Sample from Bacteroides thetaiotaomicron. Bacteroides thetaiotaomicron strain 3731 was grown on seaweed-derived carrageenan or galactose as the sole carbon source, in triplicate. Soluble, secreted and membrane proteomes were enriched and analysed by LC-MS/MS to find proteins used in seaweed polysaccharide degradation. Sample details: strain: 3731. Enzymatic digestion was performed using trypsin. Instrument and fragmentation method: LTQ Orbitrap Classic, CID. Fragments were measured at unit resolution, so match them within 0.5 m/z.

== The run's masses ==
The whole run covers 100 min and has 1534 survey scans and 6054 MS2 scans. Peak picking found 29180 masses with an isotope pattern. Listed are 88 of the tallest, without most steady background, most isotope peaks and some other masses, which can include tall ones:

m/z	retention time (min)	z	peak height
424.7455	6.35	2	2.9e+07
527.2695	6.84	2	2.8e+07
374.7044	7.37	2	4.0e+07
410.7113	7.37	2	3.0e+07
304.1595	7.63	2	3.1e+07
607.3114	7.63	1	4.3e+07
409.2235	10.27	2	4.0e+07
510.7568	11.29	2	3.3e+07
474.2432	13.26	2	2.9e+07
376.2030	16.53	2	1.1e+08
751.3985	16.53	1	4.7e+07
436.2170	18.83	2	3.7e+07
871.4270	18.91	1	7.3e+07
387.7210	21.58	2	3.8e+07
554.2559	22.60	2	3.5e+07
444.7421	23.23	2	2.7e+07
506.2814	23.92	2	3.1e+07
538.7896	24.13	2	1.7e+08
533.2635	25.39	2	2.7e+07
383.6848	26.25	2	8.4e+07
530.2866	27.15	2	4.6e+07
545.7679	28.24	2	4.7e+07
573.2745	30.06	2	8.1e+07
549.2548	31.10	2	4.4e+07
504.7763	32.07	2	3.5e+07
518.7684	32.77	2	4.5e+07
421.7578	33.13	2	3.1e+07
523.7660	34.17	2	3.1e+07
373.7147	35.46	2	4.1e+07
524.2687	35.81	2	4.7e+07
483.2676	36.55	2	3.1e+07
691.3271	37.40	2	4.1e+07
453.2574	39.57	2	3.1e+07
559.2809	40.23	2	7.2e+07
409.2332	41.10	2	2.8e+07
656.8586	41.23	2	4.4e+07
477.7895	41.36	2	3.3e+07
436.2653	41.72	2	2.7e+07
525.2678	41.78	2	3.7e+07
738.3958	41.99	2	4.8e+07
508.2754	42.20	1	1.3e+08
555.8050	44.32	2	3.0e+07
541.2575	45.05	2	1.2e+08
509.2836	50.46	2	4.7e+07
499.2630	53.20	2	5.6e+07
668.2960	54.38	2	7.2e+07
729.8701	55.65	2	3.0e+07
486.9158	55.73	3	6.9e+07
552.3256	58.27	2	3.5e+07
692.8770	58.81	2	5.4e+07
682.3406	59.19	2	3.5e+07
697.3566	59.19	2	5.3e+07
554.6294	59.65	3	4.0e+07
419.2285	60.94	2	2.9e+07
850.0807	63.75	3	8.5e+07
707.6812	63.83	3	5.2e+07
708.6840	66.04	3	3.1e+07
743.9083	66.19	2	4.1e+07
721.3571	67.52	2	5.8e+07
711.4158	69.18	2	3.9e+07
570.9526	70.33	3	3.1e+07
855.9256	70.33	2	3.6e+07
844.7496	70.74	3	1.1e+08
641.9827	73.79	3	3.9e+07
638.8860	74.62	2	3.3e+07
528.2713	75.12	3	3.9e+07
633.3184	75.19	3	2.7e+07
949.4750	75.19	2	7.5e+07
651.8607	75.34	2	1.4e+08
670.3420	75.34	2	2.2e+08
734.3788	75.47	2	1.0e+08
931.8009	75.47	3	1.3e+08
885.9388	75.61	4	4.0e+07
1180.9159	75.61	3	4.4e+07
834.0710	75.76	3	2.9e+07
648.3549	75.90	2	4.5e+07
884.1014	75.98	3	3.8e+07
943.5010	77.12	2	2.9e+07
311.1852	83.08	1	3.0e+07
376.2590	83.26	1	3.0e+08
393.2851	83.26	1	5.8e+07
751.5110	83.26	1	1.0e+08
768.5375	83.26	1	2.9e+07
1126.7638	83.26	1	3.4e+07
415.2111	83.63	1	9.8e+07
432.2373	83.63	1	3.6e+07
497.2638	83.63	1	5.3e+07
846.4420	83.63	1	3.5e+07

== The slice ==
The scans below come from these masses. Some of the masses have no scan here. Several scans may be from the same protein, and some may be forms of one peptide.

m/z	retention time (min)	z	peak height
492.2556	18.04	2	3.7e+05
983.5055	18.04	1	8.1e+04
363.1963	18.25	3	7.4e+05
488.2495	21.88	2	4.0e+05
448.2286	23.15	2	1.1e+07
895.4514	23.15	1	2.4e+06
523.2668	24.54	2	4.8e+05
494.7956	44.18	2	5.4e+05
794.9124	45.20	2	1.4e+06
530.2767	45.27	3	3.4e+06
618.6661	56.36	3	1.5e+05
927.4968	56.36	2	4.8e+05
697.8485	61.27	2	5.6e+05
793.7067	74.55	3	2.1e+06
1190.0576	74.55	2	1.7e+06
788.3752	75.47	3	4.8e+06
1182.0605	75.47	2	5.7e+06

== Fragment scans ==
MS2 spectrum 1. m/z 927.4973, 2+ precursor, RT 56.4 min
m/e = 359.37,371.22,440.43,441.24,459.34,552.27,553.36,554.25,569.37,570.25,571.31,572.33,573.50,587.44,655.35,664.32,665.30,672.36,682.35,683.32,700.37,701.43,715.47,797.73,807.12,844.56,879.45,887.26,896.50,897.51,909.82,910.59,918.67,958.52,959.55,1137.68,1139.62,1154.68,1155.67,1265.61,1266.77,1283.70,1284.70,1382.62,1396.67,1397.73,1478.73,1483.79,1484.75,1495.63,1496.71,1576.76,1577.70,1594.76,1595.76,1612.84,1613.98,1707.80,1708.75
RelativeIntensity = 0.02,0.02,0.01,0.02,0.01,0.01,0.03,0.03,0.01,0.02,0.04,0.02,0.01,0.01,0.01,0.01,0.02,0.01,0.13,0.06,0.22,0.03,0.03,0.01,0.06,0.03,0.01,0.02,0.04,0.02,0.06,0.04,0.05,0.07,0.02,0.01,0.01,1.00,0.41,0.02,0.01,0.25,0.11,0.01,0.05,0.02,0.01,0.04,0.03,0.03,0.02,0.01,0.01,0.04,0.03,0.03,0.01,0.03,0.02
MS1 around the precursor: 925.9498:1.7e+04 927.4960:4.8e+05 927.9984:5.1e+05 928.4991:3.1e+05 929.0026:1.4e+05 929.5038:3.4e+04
Putative peptide: LQESLEPVNENEIVLK
Match confidence: 0.99
Matched peaks:
y6 715.47
y7 844.56
y8 958.52
y10 1154.68
y11 1283.70
y12 1396.67
y13 1483.79
y14 1612.84
y14++ 807.12
b3 371.22
b5 571.31
b6 700.37
b8 896.50
b12 1382.62
b13 1495.63
b14 1594.76
b15 1707.80
b4-NH3 441.24
b5-H2O 553.36
b6-H2O 682.35
b14-H2O 1576.76
prec-H2O++ 918.67
b6 M+1 701.43
b8 M+1 897.51
y8 M+1 959.55
y10 M+1 1155.67
y11 M+1 1284.70
y12 M+1 1397.73
y13 M+1 1484.75
b13 M+1 1496.71
y14 M+1 1613.98
b15 M+1 1708.75

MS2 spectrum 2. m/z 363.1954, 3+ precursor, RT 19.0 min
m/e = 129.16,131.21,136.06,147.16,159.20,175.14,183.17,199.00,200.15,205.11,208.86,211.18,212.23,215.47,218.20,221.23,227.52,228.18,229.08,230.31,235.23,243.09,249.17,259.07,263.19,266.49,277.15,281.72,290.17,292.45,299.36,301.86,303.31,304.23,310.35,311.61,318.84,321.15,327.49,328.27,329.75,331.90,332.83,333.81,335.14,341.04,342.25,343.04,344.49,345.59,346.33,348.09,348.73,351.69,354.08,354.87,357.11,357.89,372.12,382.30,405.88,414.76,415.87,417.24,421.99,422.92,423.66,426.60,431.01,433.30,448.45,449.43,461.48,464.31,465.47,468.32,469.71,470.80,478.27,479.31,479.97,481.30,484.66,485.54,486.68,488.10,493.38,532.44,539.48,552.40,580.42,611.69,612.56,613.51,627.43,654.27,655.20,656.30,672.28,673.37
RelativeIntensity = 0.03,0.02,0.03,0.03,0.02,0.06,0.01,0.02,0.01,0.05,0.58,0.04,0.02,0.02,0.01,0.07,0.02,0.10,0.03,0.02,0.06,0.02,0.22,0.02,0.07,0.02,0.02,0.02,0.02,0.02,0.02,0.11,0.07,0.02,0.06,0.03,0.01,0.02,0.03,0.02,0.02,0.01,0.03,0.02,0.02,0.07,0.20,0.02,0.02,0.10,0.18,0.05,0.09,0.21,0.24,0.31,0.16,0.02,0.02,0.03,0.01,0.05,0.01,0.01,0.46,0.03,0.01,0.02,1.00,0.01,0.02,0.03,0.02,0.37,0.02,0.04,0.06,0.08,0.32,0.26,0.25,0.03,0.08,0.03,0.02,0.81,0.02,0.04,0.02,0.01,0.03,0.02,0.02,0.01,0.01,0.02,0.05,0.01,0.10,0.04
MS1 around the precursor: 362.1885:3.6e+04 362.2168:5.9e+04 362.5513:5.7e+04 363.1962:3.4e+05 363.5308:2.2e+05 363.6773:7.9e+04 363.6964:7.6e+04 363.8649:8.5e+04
Putative peptide: no peptide assigned

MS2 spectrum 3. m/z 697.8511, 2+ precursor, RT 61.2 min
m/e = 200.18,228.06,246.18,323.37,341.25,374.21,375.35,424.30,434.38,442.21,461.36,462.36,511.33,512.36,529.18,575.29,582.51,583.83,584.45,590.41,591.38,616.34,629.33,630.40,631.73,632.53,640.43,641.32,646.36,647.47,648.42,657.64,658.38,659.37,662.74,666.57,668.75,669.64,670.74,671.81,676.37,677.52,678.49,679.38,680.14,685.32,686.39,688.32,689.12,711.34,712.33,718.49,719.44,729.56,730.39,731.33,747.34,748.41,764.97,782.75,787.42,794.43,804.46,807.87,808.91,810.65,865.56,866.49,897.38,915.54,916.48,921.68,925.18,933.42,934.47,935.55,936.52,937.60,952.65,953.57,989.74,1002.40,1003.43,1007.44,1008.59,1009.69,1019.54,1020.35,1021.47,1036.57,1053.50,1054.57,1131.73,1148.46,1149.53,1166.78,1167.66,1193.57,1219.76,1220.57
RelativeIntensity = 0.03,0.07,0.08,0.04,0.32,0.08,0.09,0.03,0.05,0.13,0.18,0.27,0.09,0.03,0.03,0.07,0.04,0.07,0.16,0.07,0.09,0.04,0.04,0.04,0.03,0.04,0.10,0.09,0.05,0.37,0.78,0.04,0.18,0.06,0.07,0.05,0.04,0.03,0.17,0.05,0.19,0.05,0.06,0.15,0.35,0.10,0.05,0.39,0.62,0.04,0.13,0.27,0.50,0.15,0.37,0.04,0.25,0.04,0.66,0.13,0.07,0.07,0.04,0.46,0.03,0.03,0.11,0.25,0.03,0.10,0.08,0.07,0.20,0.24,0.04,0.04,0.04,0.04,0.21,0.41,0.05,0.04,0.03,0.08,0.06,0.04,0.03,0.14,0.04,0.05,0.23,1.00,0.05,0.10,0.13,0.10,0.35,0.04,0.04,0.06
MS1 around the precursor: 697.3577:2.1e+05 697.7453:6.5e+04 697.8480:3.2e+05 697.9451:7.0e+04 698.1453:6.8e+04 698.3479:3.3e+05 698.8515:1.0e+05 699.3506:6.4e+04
Putative peptide: NLLTSFAGESQ[Deamidated]AR
Match confidence: 0.98
Matched peaks:
y2 246.18
y3 375.35
y4 462.36
y5 591.38
y6 648.42
y7 719.44
y8 866.49
y9 953.57
y10 1054.57
y11 1167.66
y11++ 584.45
b3 341.25
b4 442.21
b6 676.37
b7 747.34
b8 804.46
b9 933.42
b11 1149.53
b12 1220.57
y9-NH3 936.52
y10-H2O 1036.57
b3-H2O 323.37
b4-H2O 424.30
b5-H2O 511.33
b6-H2O 658.38
b7-H2O 729.56
b8-NH3 787.42
b9-H2O 915.54
a2 200.18
prec-H2O++ 689.12
b6 M+1 677.52
b7 M+1 748.41
b9 M+1 934.47

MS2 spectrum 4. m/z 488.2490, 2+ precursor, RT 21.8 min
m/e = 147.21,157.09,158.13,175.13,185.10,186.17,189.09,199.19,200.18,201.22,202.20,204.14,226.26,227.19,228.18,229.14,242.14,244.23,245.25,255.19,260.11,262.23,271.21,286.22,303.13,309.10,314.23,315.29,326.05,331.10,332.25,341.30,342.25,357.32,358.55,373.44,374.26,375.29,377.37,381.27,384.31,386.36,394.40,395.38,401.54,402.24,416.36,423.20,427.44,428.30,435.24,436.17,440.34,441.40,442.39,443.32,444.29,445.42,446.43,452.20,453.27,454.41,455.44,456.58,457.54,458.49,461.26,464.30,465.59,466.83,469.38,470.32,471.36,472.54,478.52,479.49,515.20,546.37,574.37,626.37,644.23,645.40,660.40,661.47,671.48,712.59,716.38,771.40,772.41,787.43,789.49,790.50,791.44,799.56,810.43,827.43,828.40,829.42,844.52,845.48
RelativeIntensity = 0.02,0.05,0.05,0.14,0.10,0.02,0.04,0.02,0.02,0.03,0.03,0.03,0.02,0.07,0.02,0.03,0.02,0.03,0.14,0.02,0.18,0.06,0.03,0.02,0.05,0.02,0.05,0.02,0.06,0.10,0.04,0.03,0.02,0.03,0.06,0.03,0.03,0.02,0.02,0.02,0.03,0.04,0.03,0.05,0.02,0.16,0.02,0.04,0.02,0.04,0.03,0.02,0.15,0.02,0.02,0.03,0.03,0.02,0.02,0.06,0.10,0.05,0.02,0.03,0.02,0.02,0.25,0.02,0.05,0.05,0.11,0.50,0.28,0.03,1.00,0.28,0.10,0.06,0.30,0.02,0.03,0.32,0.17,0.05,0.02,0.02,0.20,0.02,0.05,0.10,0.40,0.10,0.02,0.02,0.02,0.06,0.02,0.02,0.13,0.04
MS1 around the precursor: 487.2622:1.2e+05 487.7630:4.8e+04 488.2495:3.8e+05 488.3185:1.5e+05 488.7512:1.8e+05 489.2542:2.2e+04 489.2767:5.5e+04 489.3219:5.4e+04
Putative peptide: MGAAAIEQGK
Match confidence: 0.99
Matched peaks:
y1 147.21
y2 204.14
y3 332.25
y4 461.26
y5 574.37
y6 645.40
y7 716.38
y8 787.43
y9 844.52
b2 189.09
b3 260.11
b4 331.10
b5 402.24
b6 515.20
b7 644.23
b8 772.41
y9-NH3 827.43
b3-H2O 242.14
a4 303.13
y9-NH3 M+1 828.40
y9 M+1 845.48

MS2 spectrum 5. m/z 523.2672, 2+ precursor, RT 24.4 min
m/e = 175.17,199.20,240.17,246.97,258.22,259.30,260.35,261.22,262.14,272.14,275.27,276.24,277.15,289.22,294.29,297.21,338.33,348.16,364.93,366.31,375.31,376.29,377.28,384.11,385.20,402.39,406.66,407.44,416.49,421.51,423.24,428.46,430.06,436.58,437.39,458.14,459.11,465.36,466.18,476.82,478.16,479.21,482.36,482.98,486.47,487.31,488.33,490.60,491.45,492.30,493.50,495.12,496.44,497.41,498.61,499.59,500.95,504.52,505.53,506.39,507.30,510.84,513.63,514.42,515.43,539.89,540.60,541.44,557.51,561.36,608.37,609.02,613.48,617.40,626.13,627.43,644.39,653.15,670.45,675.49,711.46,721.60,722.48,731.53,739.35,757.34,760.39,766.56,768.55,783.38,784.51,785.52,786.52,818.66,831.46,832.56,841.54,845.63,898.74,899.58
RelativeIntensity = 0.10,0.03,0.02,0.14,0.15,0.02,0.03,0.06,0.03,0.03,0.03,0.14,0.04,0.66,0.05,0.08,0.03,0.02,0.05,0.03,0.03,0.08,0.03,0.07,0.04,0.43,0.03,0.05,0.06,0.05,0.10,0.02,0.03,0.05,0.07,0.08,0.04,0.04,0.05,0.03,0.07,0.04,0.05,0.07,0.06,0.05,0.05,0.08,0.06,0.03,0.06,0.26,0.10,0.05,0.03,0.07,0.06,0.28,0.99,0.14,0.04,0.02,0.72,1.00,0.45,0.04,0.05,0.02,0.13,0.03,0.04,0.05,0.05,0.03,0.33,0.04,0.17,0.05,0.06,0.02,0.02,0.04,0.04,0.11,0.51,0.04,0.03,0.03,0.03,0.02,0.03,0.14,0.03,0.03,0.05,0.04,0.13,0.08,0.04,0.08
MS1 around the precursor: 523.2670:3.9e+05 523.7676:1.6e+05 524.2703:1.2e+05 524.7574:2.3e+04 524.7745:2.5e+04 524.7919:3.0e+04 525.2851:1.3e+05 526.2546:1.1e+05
Putative peptide: EANSELINR
Match confidence: 0.99
Matched peaks:
y1 175.17
y2 289.22
y3 402.39
y4 515.43
y4++ 258.22
y6 731.53
y7 845.63
y7++ 423.24
y8-NH3 899.58
b3-H2O 297.21
b6 or y5 644.39
prec-H2O++ 514.42

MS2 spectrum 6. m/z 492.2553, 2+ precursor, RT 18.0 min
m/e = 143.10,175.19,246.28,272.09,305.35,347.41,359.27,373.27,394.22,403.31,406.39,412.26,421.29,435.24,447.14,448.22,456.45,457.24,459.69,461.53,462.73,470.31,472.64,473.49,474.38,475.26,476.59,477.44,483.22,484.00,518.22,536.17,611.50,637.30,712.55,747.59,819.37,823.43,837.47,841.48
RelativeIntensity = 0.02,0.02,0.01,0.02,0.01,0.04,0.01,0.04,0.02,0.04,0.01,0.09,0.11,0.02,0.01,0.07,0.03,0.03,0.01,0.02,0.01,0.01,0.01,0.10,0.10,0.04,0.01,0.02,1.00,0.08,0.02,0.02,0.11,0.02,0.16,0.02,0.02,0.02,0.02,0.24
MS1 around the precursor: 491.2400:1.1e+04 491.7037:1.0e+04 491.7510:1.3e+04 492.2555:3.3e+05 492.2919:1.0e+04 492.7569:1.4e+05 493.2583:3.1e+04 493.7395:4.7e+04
Putative peptide: AAETYTTVK
Match confidence: 0.99
Matched peaks:
y3 347.41
y4 448.22
y5 611.50
y6 712.55
y7 841.48
y7++ 421.29
b3 272.09
b4 373.27
b5 536.17
b6 637.30
y7-H2O 823.43
y7-H2O++ 412.26
b8-H2O 819.37
prec-H2O++ 483.22

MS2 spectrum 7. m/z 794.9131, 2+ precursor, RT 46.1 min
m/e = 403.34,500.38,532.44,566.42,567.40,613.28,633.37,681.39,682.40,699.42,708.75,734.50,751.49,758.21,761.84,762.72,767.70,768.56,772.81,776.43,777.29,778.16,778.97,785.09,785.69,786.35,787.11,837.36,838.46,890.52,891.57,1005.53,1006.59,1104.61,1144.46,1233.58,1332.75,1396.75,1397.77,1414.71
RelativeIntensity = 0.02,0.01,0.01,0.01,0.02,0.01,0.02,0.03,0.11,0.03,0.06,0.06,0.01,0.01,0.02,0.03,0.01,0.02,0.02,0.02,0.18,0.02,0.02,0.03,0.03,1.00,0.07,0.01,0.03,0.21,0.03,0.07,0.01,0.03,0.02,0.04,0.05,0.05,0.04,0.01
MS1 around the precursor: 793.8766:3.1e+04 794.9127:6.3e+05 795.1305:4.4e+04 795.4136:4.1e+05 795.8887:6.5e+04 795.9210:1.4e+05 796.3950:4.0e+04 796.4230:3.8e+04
Putative peptide: QKVEVDGVTTELDR
Match confidence: 0.99
Matched peaks:
y5 633.37
y6 734.50
y8 890.52
y9 1005.53
y10 1104.61
y11 1233.58
y12 1332.75
b6 699.42
b13 1414.71
b5-H2O 566.42
b5-NH3 567.40
b6-H2O 681.39
b6-NH3 682.40
b8-NH3 838.46
b13-H2O 1396.75
prec-H2O++ 786.35
y8 M+1 891.57
y9 M+1 1006.59

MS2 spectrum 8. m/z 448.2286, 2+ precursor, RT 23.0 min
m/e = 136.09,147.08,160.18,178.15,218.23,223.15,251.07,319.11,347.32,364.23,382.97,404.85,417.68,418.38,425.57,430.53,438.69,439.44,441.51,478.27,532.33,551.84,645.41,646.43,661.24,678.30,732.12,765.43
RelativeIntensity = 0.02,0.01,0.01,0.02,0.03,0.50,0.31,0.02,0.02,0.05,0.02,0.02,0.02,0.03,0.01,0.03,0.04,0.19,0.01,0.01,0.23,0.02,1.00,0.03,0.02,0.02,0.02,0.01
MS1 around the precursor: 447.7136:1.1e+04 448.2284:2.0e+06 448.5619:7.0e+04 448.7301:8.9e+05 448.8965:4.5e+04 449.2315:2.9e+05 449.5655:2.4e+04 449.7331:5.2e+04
Putative peptide: SYLNAEAK
Match confidence: 0.99
Matched peaks:
y2 218.23
y4 418.38
y5 532.33
y6 645.41
b2 251.07
b3 364.23
b4 478.27
b6 678.30
a2 223.15
prec-H2O++ 439.44
imm(Y) 136.09
y6 M+1 646.43

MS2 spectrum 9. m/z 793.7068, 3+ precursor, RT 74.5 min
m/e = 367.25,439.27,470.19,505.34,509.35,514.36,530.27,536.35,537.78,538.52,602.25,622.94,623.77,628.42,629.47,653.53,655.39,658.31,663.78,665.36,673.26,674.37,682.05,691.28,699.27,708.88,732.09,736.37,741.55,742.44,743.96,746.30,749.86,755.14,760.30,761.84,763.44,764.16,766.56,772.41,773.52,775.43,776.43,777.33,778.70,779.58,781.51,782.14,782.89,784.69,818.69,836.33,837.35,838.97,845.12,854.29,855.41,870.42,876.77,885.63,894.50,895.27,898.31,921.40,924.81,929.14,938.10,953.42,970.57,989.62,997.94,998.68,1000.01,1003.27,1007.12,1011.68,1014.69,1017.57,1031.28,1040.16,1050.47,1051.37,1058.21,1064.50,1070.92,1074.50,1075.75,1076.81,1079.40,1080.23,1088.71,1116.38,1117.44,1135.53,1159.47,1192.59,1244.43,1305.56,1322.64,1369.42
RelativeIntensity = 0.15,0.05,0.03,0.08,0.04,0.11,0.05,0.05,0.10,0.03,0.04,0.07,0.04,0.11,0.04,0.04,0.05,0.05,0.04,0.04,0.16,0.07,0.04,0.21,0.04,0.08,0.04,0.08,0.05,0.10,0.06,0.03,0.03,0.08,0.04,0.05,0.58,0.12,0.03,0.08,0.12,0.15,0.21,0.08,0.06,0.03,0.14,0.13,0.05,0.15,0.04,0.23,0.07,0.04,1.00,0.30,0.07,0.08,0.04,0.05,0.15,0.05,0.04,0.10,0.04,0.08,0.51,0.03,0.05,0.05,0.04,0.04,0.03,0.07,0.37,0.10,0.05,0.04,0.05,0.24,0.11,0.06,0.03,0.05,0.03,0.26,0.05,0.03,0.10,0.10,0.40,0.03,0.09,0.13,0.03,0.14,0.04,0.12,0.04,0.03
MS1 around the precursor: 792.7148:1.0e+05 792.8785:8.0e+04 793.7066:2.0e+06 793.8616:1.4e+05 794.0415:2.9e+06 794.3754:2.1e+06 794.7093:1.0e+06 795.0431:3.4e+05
Putative peptide: DGQGFSVYPLAGIGM[Oxidation]QNNFYGK
Match confidence: 0.99
Matched peaks:
y3 367.25
y4 514.36
y5 628.42
y6 742.44
y7 870.42
y8 1017.57
y9 1074.50
y9++ 537.78
y11++ 622.94
y12++ 658.31
y14++ 763.44
y15++ 845.12
y16++ 894.50
y17++ 938.10
y18++ 1011.68
y19++ 1040.16
b5 505.34
b7 691.28
b8 854.29
b10 1064.50
b11 1135.53
b12 1192.59
b13 1305.56
b19++ 1007.12
b20++ 1088.71
y17-H2O++ 929.14
b7-H2O 673.26
b8-H2O 836.33
b21++ or b11-H2O 1117.44
y5 M+1 629.47
b8 M+1 855.41

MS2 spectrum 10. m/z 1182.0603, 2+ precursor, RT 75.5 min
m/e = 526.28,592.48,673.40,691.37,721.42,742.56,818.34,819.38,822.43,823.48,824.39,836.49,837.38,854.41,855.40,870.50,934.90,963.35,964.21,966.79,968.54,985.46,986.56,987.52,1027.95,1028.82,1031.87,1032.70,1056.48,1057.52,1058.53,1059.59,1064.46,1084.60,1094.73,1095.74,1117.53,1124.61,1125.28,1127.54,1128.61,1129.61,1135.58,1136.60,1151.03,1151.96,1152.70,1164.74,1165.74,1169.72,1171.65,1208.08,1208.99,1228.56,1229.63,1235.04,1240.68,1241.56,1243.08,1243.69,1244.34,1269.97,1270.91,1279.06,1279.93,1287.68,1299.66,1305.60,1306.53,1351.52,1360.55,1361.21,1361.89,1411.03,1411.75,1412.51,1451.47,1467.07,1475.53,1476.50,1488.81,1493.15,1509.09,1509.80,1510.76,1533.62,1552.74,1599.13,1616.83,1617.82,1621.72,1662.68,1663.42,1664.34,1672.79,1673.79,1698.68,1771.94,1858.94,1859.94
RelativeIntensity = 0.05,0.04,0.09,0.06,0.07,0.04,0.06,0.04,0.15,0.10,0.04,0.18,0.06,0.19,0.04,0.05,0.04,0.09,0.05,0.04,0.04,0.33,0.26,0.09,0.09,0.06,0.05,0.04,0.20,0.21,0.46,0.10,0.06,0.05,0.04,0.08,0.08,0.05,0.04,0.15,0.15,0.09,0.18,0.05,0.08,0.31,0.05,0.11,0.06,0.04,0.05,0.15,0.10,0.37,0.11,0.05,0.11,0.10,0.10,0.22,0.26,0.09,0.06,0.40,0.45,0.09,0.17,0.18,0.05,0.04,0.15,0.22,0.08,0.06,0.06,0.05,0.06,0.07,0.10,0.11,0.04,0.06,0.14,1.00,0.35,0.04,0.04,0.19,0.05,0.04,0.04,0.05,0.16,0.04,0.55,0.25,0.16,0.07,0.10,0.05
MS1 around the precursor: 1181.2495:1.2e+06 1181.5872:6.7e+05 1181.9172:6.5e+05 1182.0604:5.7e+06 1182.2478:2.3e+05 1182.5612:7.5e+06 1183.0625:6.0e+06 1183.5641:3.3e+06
Compared with scan 9, this peptide measures about 15.99 Da lighter. Shared peaks include scan 9's b7, b8, b10, b11, b13 and y7. Moved by the same mass: that scan's y9 to 1058.53.
Putative peptide: DGQGFSVYPLAGIGMQNNFYGK
Match confidence: 0.99
Matched peaks:
y7 870.50
y9 1058.53
y10 1171.65
y11 1228.56
y12 1299.66
y14 1509.80
y15 1672.79
y16 1771.94
y17 1858.94
y21++ 1124.61
b7 691.37
b8 854.41
b10 1064.46
b11 1135.58
b13 1305.60
b16 1621.72
b7-H2O 673.40
b8-H2O 836.49
b11-H2O 1117.53
b13-H2O 1287.68
b8 M+1 855.40
y9 M+1 1059.59
b11 M+1 1136.60
y11 M+1 1229.63
b13 M+1 1306.53
y14 M+1 1510.76
y15 M+1 1673.79
y17 M+1 1859.94

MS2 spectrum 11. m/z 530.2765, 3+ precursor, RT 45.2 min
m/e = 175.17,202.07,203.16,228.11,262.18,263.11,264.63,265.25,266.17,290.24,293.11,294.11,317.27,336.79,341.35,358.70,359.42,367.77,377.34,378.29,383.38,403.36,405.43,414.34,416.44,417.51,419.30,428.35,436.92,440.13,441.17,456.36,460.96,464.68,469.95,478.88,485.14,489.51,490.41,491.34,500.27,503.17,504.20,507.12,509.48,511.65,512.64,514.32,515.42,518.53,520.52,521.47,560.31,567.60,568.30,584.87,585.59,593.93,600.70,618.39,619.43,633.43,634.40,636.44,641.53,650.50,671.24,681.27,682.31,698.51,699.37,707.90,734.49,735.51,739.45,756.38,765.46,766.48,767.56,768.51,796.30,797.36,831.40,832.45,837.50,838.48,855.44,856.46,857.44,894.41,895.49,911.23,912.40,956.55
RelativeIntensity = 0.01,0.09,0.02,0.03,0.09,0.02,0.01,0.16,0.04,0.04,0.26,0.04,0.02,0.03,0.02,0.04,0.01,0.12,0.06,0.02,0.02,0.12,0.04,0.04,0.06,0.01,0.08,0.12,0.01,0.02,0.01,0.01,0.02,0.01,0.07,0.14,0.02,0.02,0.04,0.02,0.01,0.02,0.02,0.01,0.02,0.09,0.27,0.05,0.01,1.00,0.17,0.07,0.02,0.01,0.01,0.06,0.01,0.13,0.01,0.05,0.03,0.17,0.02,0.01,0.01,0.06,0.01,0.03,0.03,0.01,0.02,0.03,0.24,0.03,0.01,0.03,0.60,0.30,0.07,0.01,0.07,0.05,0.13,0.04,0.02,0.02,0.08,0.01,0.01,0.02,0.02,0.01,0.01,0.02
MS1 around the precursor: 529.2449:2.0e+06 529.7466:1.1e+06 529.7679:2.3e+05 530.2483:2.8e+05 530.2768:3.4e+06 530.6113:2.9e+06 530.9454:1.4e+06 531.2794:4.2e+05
Putative peptide: QKVEVDGVTTELDR
Match confidence: 0.99
Matched peaks:
y2 290.24
y3 403.36
y3++ 202.07
y5 633.43
y6 734.49
y6++ 367.77
b5++ 293.11
b7 756.38
b8 855.44
b8++ 428.35
b9++ 478.88
b11++ 593.93
b12++ 650.50
b13++ 707.90
y4-H2O 514.32
b8-H2O 837.50
b10-H2O++ 520.52
y4-H2O M+1 515.42
y5 M+1 634.40
y6 M+1 735.51
b8 M+1 856.46

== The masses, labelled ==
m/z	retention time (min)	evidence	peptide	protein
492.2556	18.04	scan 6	AAETYTTVK	nqrA
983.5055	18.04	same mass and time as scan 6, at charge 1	AAETYTTVK	nqrA
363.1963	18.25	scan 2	not assigned	-
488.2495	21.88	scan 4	MGAAAIEQGK	Peptidyl-prolyl cis-trans isomerase (A0A174SLF1)
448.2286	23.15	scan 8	SYLNAEAK	Outer membrane beta-barrel protein (A0A173UHZ4)
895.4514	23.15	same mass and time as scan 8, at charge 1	SYLNAEAK	Outer membrane beta-barrel protein (A0A173UHZ4)
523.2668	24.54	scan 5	EANSELINR	GDYXXLXY domain-containing protein (A0AB38UH27)
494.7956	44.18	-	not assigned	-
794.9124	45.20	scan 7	QKVEVDGVTTELDR	Outer membrane beta-barrel protein (A0A173UHZ4)
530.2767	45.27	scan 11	QKVEVDGVTTELDR	Outer membrane beta-barrel protein (A0A173UHZ4)
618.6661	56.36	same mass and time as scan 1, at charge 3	LQESLEPVNENEIVLK	GDYXXLXY domain-containing protein (A0AB38UH27)
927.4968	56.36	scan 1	LQESLEPVNENEIVLK	GDYXXLXY domain-containing protein (A0AB38UH27)
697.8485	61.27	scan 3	NLLTSFAGESQ[Deamidated]AR	rbr
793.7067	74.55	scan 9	DGQGFSVYPLAGIGM[Oxidation]QNNFYGK	Outer membrane beta-barrel protein (A0A173UHZ4)
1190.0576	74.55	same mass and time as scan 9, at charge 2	DGQGFSVYPLAGIGM[Oxidation]QNNFYGK	Outer membrane beta-barrel protein (A0A173UHZ4)
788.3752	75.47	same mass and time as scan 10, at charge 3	DGQGFSVYPLAGIGMQNNFYGK	Outer membrane beta-barrel protein (A0A173UHZ4)
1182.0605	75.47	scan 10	DGQGFSVYPLAGIGMQNNFYGK	Outer membrane beta-barrel protein (A0A173UHZ4)

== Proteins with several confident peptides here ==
- Scans 1 and 5: 2 peptides of GDYXXLXY domain-containing protein (KQP74_06325, A0AB38UH27). These scans cover residues 61-69 and 92-107 of its 168 residues.
- Scans 7, 8, 9, 10 and 11: 3 peptides of Outer membrane beta-barrel protein (DW011_20755, A0A173UHZ4). These scans cover residues 88-123 and 145-152 of its 171 residues.